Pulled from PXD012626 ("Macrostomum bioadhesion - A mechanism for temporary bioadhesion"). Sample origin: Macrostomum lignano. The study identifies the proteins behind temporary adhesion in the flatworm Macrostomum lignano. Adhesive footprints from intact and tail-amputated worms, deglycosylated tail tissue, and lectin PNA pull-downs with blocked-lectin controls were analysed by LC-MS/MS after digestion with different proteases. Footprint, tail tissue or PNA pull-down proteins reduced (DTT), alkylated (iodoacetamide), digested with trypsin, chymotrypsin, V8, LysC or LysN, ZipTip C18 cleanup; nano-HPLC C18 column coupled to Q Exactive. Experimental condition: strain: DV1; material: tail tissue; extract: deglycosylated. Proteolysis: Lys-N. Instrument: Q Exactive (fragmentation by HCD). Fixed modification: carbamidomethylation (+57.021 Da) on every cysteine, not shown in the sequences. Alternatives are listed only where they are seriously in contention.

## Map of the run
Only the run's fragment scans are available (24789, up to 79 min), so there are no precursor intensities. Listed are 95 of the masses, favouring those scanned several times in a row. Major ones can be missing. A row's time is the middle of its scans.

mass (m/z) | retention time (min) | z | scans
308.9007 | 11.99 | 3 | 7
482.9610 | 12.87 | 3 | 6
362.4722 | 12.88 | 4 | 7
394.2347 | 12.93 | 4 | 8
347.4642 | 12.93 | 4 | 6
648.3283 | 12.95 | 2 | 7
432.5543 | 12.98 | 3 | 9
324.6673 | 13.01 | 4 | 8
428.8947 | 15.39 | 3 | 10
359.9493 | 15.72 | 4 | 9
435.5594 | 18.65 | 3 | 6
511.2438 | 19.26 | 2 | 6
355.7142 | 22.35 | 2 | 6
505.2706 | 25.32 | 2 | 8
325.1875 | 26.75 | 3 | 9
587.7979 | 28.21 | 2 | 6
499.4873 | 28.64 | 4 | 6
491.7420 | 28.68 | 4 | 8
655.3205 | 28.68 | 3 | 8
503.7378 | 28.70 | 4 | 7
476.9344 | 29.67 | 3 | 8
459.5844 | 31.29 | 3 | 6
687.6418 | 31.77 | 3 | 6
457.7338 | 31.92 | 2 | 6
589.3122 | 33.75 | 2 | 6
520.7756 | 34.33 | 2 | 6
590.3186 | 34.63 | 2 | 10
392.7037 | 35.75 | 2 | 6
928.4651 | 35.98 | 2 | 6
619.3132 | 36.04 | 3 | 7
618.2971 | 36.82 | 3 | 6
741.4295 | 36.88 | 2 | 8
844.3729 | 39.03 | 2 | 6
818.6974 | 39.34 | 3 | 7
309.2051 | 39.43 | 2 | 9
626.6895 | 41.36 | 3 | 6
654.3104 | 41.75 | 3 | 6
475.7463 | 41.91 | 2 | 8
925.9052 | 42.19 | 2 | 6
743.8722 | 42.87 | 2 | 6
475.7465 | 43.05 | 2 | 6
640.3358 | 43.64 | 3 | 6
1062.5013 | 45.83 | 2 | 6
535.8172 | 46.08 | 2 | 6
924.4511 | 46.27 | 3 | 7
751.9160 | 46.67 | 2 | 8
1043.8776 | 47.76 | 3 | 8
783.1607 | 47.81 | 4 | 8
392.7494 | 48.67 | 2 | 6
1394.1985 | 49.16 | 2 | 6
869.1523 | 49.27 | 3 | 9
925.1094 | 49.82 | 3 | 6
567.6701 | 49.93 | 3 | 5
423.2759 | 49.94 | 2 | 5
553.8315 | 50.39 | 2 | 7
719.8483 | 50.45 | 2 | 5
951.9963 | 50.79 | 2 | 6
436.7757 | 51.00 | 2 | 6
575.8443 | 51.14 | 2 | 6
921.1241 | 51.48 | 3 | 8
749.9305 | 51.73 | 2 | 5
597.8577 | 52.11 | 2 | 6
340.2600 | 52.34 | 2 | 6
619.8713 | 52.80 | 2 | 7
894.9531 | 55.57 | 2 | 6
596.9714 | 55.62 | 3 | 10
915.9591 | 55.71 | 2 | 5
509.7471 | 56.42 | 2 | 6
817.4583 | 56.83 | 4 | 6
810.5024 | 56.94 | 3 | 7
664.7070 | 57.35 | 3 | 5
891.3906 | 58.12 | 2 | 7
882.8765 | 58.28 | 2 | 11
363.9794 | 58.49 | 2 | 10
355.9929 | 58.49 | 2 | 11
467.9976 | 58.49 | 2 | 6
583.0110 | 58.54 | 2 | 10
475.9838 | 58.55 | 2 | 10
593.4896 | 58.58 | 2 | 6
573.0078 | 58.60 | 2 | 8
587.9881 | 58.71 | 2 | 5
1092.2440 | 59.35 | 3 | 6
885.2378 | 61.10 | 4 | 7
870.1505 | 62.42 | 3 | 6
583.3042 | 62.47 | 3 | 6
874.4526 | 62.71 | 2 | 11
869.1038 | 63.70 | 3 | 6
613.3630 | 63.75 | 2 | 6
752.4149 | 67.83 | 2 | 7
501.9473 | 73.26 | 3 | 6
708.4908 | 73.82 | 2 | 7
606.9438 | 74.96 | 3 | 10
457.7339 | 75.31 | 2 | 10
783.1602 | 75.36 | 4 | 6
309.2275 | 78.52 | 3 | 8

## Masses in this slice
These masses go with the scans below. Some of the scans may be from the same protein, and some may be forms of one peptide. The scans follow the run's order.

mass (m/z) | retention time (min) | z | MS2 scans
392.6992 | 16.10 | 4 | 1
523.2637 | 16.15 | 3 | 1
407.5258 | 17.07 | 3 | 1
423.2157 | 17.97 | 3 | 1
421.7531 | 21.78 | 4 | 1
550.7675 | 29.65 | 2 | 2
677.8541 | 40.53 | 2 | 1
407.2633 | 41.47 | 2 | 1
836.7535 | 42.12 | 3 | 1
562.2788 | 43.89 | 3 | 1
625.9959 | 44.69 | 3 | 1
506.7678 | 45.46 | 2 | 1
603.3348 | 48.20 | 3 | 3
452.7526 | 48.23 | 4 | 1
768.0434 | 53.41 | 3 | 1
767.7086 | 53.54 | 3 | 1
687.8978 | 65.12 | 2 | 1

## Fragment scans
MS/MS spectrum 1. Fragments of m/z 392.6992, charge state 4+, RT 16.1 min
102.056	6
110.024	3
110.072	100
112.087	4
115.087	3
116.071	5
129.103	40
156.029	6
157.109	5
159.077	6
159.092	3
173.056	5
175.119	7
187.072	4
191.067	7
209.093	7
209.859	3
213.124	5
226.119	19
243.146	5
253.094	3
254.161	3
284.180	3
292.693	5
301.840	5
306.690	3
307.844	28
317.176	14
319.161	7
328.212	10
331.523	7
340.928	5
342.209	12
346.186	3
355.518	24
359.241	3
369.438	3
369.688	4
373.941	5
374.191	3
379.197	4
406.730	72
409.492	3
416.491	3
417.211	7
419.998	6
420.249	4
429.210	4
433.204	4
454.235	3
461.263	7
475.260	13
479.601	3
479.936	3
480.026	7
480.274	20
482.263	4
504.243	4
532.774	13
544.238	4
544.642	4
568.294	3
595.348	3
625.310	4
Peaks accounted for: {"191.07": "y2", "319.16": "y3", "433.20": "y4", "504.24": "y5", "157.11": "b2++", "306.69": "b4++", "342.21": "b5++", "406.73": "b6++", "475.26": "b7++", "317.18": "b7+++", "532.77": "b8++", "355.52": "b8+++", "568.29": "b9++", "379.20": "b9+++", "625.31": "b10++", "417.21": "b10+++", "173.06": "y2-H2O", "482.26": "b3-NH3", "595.35": "b4-NH3", "159.08": "int DA-CO", "187.07": "int DA", "243.15": "int NK", "253.09": "int HD", "429.21": "int DANK", "102.06": "imm E", "110.07": "imm H", "112.09": "imm R-NH3", "159.09": "imm W"}
Match: RRWIAEHDANKDG
Conf.: 99%
From: Calmodulin (A0A1I8J5Z2)

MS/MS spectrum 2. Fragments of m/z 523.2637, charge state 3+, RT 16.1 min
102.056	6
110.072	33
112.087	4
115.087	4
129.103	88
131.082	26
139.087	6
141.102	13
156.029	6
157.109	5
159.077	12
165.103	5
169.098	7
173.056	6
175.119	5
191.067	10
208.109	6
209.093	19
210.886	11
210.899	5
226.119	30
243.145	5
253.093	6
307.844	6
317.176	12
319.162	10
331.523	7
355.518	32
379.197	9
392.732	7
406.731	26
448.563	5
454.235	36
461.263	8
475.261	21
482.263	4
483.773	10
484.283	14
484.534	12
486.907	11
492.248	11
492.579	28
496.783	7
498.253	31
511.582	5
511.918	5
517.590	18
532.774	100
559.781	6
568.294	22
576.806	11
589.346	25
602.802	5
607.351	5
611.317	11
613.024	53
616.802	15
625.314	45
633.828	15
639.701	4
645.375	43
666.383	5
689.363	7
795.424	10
The same neutral mass as scan 1, in a different charge state and at about the same time. The peaks in common include that scan's b2++, b6++, b7++, b8++, b9++, b10++, y2 and y3.
Peaks accounted for: {"191.07": "y2", "319.16": "y3", "157.11": "b2++", "406.73": "b6++", "475.26": "b7++", "532.77": "b8++", "568.29": "b9++", "625.31": "b10++", "689.36": "b11++", "173.06": "y2-H2O", "482.26": "b3-NH3", "666.38": "b5-NH3", "795.42": "b6-NH3", "559.78": "b9-NH3++", "616.80": "b10-NH3++", "517.59": "precursor-NH3+++", "102.06": "imm E", "110.07": "imm H", "112.09": "imm R-NH3"}
Match: RRWIAEHDANKDG
Conf.: 99%
From: Calmodulin (A0A1I8J5Z2)

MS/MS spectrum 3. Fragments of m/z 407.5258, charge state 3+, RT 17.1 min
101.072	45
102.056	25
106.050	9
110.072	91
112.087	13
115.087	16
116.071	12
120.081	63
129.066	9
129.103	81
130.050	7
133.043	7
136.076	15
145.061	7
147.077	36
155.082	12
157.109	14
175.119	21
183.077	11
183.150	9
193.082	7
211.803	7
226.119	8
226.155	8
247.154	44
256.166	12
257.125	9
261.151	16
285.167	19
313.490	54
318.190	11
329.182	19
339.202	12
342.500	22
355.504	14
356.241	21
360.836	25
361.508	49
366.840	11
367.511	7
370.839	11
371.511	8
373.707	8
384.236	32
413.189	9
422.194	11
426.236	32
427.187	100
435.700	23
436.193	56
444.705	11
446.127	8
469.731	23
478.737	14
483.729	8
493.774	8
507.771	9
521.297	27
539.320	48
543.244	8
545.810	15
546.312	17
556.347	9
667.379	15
Peaks accounted for: no assignments
Match: not identified

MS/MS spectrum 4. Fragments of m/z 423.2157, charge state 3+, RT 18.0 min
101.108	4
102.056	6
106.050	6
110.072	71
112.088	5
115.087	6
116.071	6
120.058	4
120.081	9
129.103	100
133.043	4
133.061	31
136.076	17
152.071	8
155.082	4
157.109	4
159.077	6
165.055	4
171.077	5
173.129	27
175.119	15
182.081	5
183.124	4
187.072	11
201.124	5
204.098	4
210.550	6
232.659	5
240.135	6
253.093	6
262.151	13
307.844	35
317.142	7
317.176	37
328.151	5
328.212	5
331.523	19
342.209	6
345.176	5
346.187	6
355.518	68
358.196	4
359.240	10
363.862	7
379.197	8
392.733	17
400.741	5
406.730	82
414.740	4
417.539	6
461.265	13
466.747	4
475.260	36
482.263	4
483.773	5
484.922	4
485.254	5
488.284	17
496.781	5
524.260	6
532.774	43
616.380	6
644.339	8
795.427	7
Compared with scan 1, this peptide measures about 300.14 Da lighter. Shared peaks include that scan's b2++, b5++, b6++, b7++ and b8++. Moved by the same mass: scan 1's y4 to 133.06 (y1 here), y5 to 204.10 (y2 here).
Peaks accounted for: {"133.06": "y1", "204.10": "y2", "157.11": "b2++", "342.21": "b5++", "406.73": "b6++", "475.26": "b7++", "532.77": "b8++", "187.07": "y2-NH3", "482.26": "b3-NH3", "795.43": "b6-NH3", "466.75": "b7-NH3++", "524.26": "b8-NH3++", "417.54": "precursor-NH3+++", "102.06": "imm E", "110.07": "imm H", "112.09": "imm R-NH3"}
Match: RRWIAEHDAN
Conf.: 99%
From: Calmodulin (A0A1I8J5Z2)

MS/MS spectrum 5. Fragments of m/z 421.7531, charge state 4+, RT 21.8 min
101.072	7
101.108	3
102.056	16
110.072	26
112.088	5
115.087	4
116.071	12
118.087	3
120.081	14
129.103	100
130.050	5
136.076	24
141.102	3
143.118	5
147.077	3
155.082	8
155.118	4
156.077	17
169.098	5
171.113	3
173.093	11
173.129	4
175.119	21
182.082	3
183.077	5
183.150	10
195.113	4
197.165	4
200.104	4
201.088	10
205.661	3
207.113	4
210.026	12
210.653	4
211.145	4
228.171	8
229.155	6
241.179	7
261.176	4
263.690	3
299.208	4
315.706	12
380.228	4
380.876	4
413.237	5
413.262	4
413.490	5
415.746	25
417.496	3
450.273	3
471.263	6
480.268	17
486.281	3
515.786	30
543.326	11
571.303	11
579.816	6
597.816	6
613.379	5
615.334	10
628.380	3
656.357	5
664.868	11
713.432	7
Peaks accounted for: no assignments
Match: not identified

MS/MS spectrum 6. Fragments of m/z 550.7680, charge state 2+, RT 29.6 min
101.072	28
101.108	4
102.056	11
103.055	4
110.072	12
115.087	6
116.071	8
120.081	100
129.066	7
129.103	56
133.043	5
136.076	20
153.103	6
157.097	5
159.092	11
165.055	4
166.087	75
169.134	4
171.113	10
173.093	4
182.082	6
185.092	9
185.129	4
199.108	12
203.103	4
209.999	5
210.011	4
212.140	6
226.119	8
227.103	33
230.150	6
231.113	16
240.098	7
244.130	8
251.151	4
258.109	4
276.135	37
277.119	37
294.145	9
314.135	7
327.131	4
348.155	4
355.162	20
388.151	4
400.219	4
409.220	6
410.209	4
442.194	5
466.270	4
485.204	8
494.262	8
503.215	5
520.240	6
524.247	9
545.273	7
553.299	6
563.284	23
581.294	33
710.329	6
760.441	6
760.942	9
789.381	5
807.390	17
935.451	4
Peaks accounted for: {"166.09": "y1", "294.15": "y2", "520.24": "y4", "230.15": "b2", "494.26": "b4", "581.29": "b5", "807.39": "b7", "935.45": "b8", "276.14": "y2-H2O", "277.12": "y2-NH3", "503.22": "y4-NH3", "212.14": "b2-H2O", "563.28": "b5-H2O", "789.38": "b7-H2O", "101.11": "a1", "466.27": "a4", "553.30": "a5", "157.10": "int SP-CO", "185.09": "int SP", "199.11": "int PE-CO", "203.10": "int TT", "227.10": "int PE", "240.10": "int EQ-H2O", "258.11": "int EQ", "314.14": "int SPE", "348.16": "int YSP", "355.16": "int PEQ", "442.19": "int SPEQ", "101.07": "imm Q", "102.06": "imm E", "120.08": "imm F", "136.08": "imm Y"}
Match: KTTYSPEQF
Conf.: 99%
From: Calmodulin (A0A1I8J5Z2)

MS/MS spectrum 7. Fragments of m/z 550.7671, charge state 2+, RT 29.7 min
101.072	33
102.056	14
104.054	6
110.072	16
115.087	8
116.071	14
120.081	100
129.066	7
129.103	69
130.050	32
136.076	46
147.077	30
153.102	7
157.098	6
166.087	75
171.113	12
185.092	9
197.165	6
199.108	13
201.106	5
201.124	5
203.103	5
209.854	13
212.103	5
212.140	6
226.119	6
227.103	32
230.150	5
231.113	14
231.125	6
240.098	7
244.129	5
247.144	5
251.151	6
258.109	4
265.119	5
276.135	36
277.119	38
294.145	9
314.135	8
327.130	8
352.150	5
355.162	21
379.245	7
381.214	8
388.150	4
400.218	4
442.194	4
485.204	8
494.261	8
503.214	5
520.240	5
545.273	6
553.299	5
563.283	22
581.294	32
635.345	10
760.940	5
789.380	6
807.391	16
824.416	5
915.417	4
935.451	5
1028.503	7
The same precursor as scan 6 and at about the same time. Shared peaks include that scan's b2, b4, b5, b7, b8, y1, y2 and y4.
Peaks accounted for: {"166.09": "y1", "294.15": "y2", "520.24": "y4", "230.15": "b2", "494.26": "b4", "581.29": "b5", "807.39": "b7", "935.45": "b8", "276.14": "y2-H2O", "277.12": "y2-NH3", "503.21": "y4-NH3", "212.14": "b2-H2O", "563.28": "b5-H2O", "789.38": "b7-H2O", "553.30": "a5", "157.10": "int SP-CO", "185.09": "int SP", "199.11": "int PE-CO", "203.10": "int TT", "227.10": "int PE", "240.10": "int EQ-H2O", "258.11": "int EQ", "265.12": "int TY", "314.14": "int SPE", "352.15": "int TYS", "355.16": "int PEQ", "442.19": "int SPEQ", "101.07": "imm Q", "102.06": "imm E", "120.08": "imm F", "136.08": "imm Y"}
Match: KTTYSPEQF
Conf.: 99%
From: Calmodulin (A0A1I8J5Z2)

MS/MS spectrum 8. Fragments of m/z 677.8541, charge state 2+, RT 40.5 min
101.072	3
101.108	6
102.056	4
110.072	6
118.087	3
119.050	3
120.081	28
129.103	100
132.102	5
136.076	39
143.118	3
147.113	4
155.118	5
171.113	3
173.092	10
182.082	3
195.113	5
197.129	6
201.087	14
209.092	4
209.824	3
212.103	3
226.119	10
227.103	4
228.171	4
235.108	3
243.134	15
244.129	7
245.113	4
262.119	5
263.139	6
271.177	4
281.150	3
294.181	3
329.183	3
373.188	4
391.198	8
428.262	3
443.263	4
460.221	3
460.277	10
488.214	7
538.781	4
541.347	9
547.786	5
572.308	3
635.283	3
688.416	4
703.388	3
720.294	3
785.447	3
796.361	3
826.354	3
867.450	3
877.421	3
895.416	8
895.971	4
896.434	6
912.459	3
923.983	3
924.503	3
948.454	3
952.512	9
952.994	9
Peaks accounted for: {"132.10": "y1", "460.28": "y4", "703.39": "y7", "244.13": "b2", "391.20": "b3", "796.36": "b7", "547.79": "b10++", "243.13": "y2-H2O", "226.12": "b2-H2O", "227.10": "b2-NH3", "373.19": "b3-H2O", "488.21": "b4-NH3", "635.28": "b5-NH3", "877.42": "b8-H2O", "538.78": "b10-H2O++", "101.11": "a1", "329.18": "int KAE", "102.06": "imm E", "120.08": "imm F"}
Match: KDFNFGSVKAEL
Conf.: 99%
From: Voltage-dependent anion-selective channel (A0A1I8GDJ2)

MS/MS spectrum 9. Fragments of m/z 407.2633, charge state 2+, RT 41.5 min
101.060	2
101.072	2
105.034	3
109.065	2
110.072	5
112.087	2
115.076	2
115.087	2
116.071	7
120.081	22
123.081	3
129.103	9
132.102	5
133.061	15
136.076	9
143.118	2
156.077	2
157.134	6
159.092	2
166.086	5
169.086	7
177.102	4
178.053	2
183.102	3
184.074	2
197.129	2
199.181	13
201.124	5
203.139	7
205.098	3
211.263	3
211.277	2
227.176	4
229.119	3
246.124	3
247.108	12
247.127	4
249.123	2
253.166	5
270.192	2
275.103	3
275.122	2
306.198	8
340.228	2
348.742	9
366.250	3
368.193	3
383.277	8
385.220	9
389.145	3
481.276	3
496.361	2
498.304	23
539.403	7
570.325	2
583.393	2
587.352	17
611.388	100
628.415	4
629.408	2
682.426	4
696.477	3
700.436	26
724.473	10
Peaks accounted for: {"132.10": "y1", "203.14": "y2", "700.44": "y6", "270.19": "b2", "383.28": "b3", "496.36": "b4", "611.39": "b5", "306.20": "b5++", "682.43": "b6", "253.17": "b2-NH3", "366.25": "b3-NH3", "583.39": "a5", "498.30": "int RLLD", "112.09": "imm R-NH3"}
Match: LRLLDAI
Conf.: 35%
Could also be: LRILDAL (30%); LRILDAI (30%)
From: Uncharacterized protein (BOX15_Mlig024492g1, A0A267GIG1)

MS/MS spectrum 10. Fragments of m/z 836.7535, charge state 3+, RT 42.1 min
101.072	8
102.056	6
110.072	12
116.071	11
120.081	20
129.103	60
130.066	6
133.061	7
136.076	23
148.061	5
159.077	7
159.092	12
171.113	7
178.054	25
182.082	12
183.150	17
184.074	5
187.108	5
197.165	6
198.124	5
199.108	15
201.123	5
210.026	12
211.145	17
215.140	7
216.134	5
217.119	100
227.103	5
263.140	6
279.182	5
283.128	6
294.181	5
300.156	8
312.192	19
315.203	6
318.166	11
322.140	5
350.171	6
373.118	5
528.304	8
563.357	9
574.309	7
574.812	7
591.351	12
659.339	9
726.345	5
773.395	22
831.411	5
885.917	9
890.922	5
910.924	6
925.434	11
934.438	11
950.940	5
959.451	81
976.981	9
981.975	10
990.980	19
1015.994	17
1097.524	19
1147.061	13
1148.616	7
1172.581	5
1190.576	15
Peaks accounted for: {"659.34": "y11++", "773.40": "y13++", "910.92": "y15++", "959.45": "y16++", "1015.99": "y17++", "1097.52": "y18++", "1147.06": "y19++", "1190.58": "y20++", "216.13": "b2", "315.20": "b3", "591.35": "b5", "1172.58": "y9-NH3", "950.94": "y16-NH3++", "198.12": "b2-H2O", "199.11": "b2-NH3", "831.41": "b7-NH3", "563.36": "a5", "350.17": "int SVY", "373.12": "int PCD", "102.06": "imm E", "120.08": "imm F", "136.08": "imm Y", "159.09": "imm W"}
Match: KSVYLPCDVEGAPEPTRTWRF
Conf.: 90%
From: Contactin (BOX15_Mlig029550g1, A0A267ELW5)

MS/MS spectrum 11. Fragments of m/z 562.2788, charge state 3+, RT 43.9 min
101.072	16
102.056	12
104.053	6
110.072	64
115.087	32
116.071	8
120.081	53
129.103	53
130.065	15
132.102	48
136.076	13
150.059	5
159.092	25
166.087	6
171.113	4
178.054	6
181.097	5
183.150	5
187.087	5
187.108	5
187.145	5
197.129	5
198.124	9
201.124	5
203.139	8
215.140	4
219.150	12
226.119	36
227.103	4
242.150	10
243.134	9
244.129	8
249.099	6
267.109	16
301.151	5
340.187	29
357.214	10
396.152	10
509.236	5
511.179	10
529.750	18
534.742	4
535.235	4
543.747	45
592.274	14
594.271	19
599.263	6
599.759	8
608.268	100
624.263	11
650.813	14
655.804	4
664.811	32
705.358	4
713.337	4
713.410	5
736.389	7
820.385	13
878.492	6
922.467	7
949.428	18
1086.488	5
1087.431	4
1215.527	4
Peaks accounted for: {"132.10": "y1", "357.21": "y3", "244.13": "b2", "301.15": "b3", "592.27": "b6", "705.36": "b7", "820.39": "b8", "949.43": "b9", "1086.49": "b10", "543.75": "b10++", "1215.53": "b11", "608.27": "b11++", "664.81": "b12++", "713.34": "b13++", "242.15": "y2-H2O", "243.13": "y2-NH3", "340.19": "y3-NH3", "226.12": "b2-H2O", "227.10": "b2-NH3", "534.74": "b10-H2O++", "535.24": "b10-NH3++", "599.26": "b11-H2O++", "599.76": "b11-NH3++", "655.80": "b12-H2O++", "249.10": "int EH-H2O", "267.11": "int EH", "396.15": "int EHE", "509.24": "int EHEL", "511.18": "int DEHE", "101.07": "imm Q", "102.06": "imm E", "110.07": "imm H", "120.08": "imm F"}
Match: KDGSGFIDEHELPQL
Conf.: 99%
From: Calmodulin (A0A1I8J5Z2)

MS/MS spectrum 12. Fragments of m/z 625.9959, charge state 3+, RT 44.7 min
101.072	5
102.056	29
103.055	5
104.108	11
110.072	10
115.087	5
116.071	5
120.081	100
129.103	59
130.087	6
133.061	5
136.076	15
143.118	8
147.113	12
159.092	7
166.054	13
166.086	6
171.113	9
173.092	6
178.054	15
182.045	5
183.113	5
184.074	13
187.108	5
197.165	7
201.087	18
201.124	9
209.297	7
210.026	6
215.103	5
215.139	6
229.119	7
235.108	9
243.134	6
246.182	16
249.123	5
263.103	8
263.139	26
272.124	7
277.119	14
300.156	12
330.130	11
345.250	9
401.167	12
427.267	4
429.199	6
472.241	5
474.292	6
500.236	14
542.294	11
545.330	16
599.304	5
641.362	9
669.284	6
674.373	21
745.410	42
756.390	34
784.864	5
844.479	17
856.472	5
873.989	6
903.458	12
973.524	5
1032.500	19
Peaks accounted for: {"147.11": "y1", "246.18": "y2", "345.25": "y3", "474.29": "y4", "545.33": "y5", "674.37": "y6", "745.41": "y7", "844.48": "y8", "973.52": "y9", "427.27": "b4", "542.29": "b5", "641.36": "b6", "756.39": "b7", "903.46": "b8", "1032.50": "b9", "129.10": "y1-H2O", "130.09": "y1-NH3", "263.14": "b5-NH3++", "143.12": "int GI-CO", "171.11": "int GI", "173.09": "int AE-CO", "187.11": "int DV-CO", "201.09": "int AE", "201.12": "int ID-CO", "215.10": "int DV", "229.12": "int ID", "235.11": "int DF-CO", "249.12": "int FE-CO", "263.10": "int DF", "272.12": "int AEA", "277.12": "int FE", "300.16": "int EVA", "330.13": "int DVD", "401.17": "int AEAE", "429.20": "int EVAE", "101.07": "imm Q", "102.06": "imm E", "120.08": "imm F"}
Match: KQGIDVDFEVAEAEVVK
Conf.: 99%
From: D-3-phosphoglycerate dehydrogenase (BOX15_Mlig017968g3, A0A267G0J3)

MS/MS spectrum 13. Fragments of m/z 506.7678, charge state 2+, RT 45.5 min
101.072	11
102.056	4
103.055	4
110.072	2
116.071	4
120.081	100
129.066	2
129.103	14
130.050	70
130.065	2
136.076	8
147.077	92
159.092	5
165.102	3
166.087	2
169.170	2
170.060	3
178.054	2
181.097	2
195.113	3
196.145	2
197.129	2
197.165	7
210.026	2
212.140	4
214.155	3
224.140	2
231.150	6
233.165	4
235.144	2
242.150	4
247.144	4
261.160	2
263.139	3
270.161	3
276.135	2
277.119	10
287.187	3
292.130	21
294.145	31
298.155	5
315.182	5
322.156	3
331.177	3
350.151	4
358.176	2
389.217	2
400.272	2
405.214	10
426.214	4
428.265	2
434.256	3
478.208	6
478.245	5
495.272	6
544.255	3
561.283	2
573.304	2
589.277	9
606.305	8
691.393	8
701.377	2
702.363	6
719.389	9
Peaks accounted for: {"147.08": "y1", "294.15": "y2", "315.18": "b2", "478.25": "b3", "606.31": "b4", "719.39": "b5", "129.07": "y1-H2O", "130.05": "y1-NH3", "276.14": "y2-H2O", "277.12": "y2-NH3", "389.22": "y3-H2O", "298.16": "b2-NH3", "589.28": "b4-NH3", "701.38": "b5-H2O", "702.36": "b5-NH3", "287.19": "a2", "691.39": "a5", "214.16": "int QI-CO", "233.17": "int IF-CO", "242.15": "int QI", "261.16": "int IF", "292.13": "int YQ", "322.16": "int WY-CO", "350.15": "int WY", "405.21": "int YQI", "478.21": "int WYQ", "101.07": "imm Q", "120.08": "imm F", "136.08": "imm Y", "159.09": "imm W"}
Match: KWYQIFQ
Conf.: 99%
From: Calmodulin (A0A1I8J5Z2)

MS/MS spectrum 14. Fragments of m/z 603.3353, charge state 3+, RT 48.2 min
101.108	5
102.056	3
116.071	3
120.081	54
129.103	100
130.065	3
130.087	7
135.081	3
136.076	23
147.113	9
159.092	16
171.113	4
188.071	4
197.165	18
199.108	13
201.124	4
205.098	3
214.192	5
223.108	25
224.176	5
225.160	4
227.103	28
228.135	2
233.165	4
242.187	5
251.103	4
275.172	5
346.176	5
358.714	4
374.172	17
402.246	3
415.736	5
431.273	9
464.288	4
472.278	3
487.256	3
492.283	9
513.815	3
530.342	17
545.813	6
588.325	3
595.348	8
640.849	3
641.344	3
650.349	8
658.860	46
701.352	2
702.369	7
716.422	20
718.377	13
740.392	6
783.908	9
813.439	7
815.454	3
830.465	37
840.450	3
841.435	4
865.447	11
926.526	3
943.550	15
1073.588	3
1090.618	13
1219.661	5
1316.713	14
Peaks accounted for: {"147.11": "y1", "275.17": "y3", "431.27": "y4", "530.34": "y5", "716.42": "y6", "358.71": "y6++", "830.47": "y7", "415.74": "y7++", "943.55": "y8", "472.28": "y8++", "1090.62": "y9", "545.81": "y9++", "1219.66": "y10", "1316.71": "y11", "658.86": "y11++", "740.39": "y12++", "783.91": "y13++", "840.45": "y14++", "242.19": "b2", "492.28": "b4", "718.38": "b6", "865.45": "b7", "129.10": "y1-H2O", "130.09": "y1-NH3", "201.12": "y2-NH3", "813.44": "y7-NH3", "926.53": "y8-NH3", "1073.59": "y9-NH3", "650.35": "y11-NH3++", "224.18": "b2-H2O", "225.16": "b2-NH3", "701.35": "b6-NH3", "101.11": "a1", "214.19": "a2", "464.29": "a4", "199.11": "int PE-CO", "223.11": "int SY-CO", "227.10": "int PE", "228.14": "int LN", "251.10": "int SY", "374.17": "int PEF", "487.26": "int PEFL", "102.06": "imm E", "120.08": "imm F", "136.08": "imm Y", "159.09": "imm W"}
Match: KISYPEFLNWVRGAK
Conf.: 99%
From: Calmodulin (A0A1I8J5Z2)

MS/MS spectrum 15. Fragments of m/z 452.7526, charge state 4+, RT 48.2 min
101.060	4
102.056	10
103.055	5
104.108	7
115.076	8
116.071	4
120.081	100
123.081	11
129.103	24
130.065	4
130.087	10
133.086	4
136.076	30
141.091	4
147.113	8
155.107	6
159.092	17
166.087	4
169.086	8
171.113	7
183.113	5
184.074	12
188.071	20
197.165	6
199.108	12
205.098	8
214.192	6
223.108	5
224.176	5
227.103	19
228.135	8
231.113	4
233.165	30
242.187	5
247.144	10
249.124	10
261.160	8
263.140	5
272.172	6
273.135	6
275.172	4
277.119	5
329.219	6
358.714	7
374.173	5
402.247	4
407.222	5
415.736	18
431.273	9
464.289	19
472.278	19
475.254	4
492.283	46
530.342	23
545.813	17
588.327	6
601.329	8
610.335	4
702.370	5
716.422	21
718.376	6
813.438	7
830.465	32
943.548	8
Same neutral mass as scan 14, in a different charge state and at about the same time. Shared peaks include scan 14's y5, y6, y6++, y7, y7++, y8, y8++ and y9++.
Peaks accounted for: {"147.11": "y1", "275.17": "y3", "431.27": "y4", "530.34": "y5", "716.42": "y6", "358.71": "y6++", "830.47": "y7", "415.74": "y7++", "943.55": "y8", "472.28": "y8++", "545.81": "y9++", "610.34": "y10++", "407.22": "y10+++", "242.19": "b2", "329.22": "b3", "492.28": "b4", "718.38": "b6", "129.10": "y1-H2O", "130.09": "y1-NH3", "813.44": "y7-NH3", "601.33": "y10-H2O++", "224.18": "b2-H2O", "475.25": "b4-NH3", "214.19": "a2", "464.29": "a4", "199.11": "int PE-CO", "227.10": "int PE", "228.14": "int LN", "233.17": "int FL-CO", "249.12": "int EF-CO", "261.16": "int FL", "277.12": "int EF", "374.17": "int PEF", "102.06": "imm E", "120.08": "imm F", "136.08": "imm Y", "159.09": "imm W"}
Match: KISYPEFLNWVRGAK
Conf.: 99%
From: Calmodulin (A0A1I8J5Z2)

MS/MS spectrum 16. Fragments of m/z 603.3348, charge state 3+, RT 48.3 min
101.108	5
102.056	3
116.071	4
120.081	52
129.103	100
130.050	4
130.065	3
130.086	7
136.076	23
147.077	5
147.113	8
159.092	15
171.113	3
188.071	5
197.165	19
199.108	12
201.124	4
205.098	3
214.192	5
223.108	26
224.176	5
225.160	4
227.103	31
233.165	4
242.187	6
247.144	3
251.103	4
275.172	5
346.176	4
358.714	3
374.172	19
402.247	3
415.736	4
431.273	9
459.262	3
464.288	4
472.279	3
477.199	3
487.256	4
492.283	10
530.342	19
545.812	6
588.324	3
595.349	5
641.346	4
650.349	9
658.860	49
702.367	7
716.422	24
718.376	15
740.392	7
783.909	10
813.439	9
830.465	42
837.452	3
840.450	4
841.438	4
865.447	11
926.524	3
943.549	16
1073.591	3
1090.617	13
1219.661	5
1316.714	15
The same neutral mass as scan 15, in a different charge state and at about the same time. Recurring here: that scan's y5, y6, y6++, y7, y7++, y8, y8++ and y9++.
Peaks accounted for: {"147.11": "y1", "275.17": "y3", "431.27": "y4", "530.34": "y5", "716.42": "y6", "358.71": "y6++", "830.47": "y7", "415.74": "y7++", "943.55": "y8", "472.28": "y8++", "1090.62": "y9", "545.81": "y9++", "1219.66": "y10", "1316.71": "y11", "658.86": "y11++", "740.39": "y12++", "783.91": "y13++", "840.45": "y14++", "242.19": "b2", "492.28": "b4", "718.38": "b6", "865.45": "b7", "129.10": "y1-H2O", "130.09": "y1-NH3", "201.12": "y2-NH3", "813.44": "y7-NH3", "926.52": "y8-NH3", "1073.59": "y9-NH3", "650.35": "y11-NH3++", "224.18": "b2-H2O", "225.16": "b2-NH3", "101.11": "a1", "214.19": "a2", "464.29": "a4", "837.45": "a7", "199.11": "int PE-CO", "223.11": "int SY-CO", "227.10": "int PE", "251.10": "int SY", "374.17": "int PEF", "477.20": "int SYPE", "487.26": "int PEFL", "102.06": "imm E", "120.08": "imm F", "136.08": "imm Y", "159.09": "imm W"}
Match: KISYPEFLNWVRGAK
Conf.: 99%
From: Calmodulin (A0A1I8J5Z2)

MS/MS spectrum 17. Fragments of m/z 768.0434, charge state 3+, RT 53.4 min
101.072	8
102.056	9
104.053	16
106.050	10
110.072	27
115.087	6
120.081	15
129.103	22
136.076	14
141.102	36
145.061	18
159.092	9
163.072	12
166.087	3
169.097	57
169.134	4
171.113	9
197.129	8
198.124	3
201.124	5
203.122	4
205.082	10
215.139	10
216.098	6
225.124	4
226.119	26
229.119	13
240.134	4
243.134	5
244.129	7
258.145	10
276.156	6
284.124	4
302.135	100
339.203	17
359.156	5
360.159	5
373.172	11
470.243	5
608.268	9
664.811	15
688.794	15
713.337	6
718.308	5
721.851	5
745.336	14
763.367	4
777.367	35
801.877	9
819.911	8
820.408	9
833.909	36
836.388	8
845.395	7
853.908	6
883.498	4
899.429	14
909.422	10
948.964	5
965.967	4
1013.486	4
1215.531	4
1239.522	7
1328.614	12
Peaks accounted for: {"106.05": "y1", "163.07": "y2", "276.16": "y3", "244.13": "b2", "1215.53": "b11", "608.27": "b11++", "1328.61": "b12", "664.81": "b12++", "713.34": "b13++", "777.37": "b14++", "833.91": "b15++", "899.43": "b16++", "948.96": "b17++", "1013.49": "b18++", "145.06": "y2-H2O", "258.15": "y3-H2O", "226.12": "b2-H2O", "284.12": "b3-NH3", "339.20": "int LPQ", "360.16": "int MVE", "470.24": "int PQLM", "101.07": "imm Q", "102.06": "imm E", "104.05": "imm M", "110.07": "imm H", "120.08": "imm F"}
Match: KDGSGFIDEHELPQLMVEIGS as its M+1 isotope
Conf.: 99%
From: Calmodulin (A0A1I8J5Z2)

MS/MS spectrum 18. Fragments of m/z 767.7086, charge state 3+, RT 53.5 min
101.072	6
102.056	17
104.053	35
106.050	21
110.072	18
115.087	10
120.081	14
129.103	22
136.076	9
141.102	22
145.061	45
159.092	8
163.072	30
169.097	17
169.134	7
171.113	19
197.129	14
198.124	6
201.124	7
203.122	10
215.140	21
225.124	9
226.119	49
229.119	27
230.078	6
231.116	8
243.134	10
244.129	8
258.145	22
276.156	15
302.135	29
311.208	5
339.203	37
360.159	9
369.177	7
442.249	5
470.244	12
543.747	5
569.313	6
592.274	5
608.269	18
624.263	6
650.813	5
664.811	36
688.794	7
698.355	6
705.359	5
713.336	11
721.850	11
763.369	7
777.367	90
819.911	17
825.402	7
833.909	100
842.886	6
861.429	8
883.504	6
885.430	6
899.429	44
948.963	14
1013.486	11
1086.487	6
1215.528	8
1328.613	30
Compared with scan 11, the neutral mass is about 616.29 Da heavier. Recurring here: scan 11's b6, b7, b10, b10++, b11, b11++, b12++ and b13++.
Peaks accounted for: {"106.05": "y1", "163.07": "y2", "276.16": "y3", "244.13": "b2", "592.27": "b6", "705.36": "b7", "1086.49": "b10", "543.75": "b10++", "1215.53": "b11", "608.27": "b11++", "1328.61": "b12", "664.81": "b12++", "713.34": "b13++", "777.37": "b14++", "833.91": "b15++", "899.43": "b16++", "948.96": "b17++", "1013.49": "b18++", "145.06": "y2-H2O", "258.15": "y3-H2O", "226.12": "b2-H2O", "825.40": "b15-NH3++", "171.11": "int IG", "201.12": "int ID-CO", "203.12": "int MV-CO", "215.14": "int EL-CO", "225.12": "int EL-H2O", "229.12": "int ID", "231.12": "int MV", "243.13": "int EL", "339.20": "int LPQ", "360.16": "int MVE", "470.24": "int PQLM", "569.31": "int PQLMV", "698.36": "int PQLMVE", "101.07": "imm Q", "102.06": "imm E", "104.05": "imm M", "110.07": "imm H", "120.08": "imm F"}
Match: KDGSGFIDEHELPQLMVEIGS
Conf.: 99%
From: Calmodulin (A0A1I8J5Z2)

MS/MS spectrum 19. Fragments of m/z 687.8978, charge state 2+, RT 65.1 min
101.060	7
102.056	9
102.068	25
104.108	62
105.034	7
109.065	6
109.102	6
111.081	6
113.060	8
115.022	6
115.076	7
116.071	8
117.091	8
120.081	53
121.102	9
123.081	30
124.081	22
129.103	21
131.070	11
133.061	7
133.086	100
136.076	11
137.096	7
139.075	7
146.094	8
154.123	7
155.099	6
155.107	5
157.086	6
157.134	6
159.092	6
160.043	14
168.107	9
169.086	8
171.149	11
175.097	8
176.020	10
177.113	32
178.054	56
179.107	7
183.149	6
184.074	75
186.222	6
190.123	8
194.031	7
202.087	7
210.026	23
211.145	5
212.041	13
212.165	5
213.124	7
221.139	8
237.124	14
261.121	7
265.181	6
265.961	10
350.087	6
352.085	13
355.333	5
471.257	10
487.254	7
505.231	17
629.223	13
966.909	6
Peaks accounted for: no assignments
Match: none found

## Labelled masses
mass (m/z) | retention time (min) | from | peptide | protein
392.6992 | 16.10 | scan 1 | RRWIAEHDANKDG | Calmodulin (A0A1I8J5Z2)
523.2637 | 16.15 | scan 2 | RRWIAEHDANKDG | Calmodulin (A0A1I8J5Z2)
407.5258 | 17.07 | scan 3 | unknown | -
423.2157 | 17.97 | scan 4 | RRWIAEHDAN | Calmodulin (A0A1I8J5Z2)
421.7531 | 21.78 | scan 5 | unknown | -
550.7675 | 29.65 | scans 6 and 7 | KTTYSPEQF | Calmodulin (A0A1I8J5Z2)
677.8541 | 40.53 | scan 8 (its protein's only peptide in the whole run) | KDFNFGSVKAEL | Voltage-dependent anion-selective channel (A0A1I8GDJ2) (rests on one peptide)
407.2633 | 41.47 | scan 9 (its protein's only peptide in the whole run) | LRLLDAI (I or L uncertain) | Uncharacterized protein (A0A267GIG1) (rests on one peptide)
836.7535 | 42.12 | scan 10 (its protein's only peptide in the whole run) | KSVYLPCDVEGAPEPTRTWRF | Contactin (A0A267ELW5) (rests on one peptide)
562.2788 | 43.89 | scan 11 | KDGSGFIDEHELPQL | Calmodulin (A0A1I8J5Z2)
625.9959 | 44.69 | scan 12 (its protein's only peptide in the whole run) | KQGIDVDFEVAEAEVVK | D-3-phosphoglycerate dehydrogenase (A0A267G0J3) (rests on one peptide)
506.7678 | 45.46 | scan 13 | KWYQIFQ | Calmodulin (A0A1I8J5Z2)
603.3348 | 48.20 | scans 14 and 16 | KISYPEFLNWVRGAK | Calmodulin (A0A1I8J5Z2)
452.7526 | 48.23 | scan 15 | KISYPEFLNWVRGAK | Calmodulin (A0A1I8J5Z2)
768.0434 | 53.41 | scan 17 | KDGSGFIDEHELPQLMVEIGS as its M+1 isotope | Calmodulin (A0A1I8J5Z2)
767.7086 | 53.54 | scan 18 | KDGSGFIDEHELPQLMVEIGS | Calmodulin (A0A1I8J5Z2)
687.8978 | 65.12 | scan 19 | unknown | -

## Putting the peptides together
- Scans 1, 2, 4, 6, 7, 11, 13, 14, 15, 16, 17 and 18: 7 peptides of Calmodulin (A0A1I8J5Z2). These scans cover residues 77-83 and 87-144 of its 144 residues.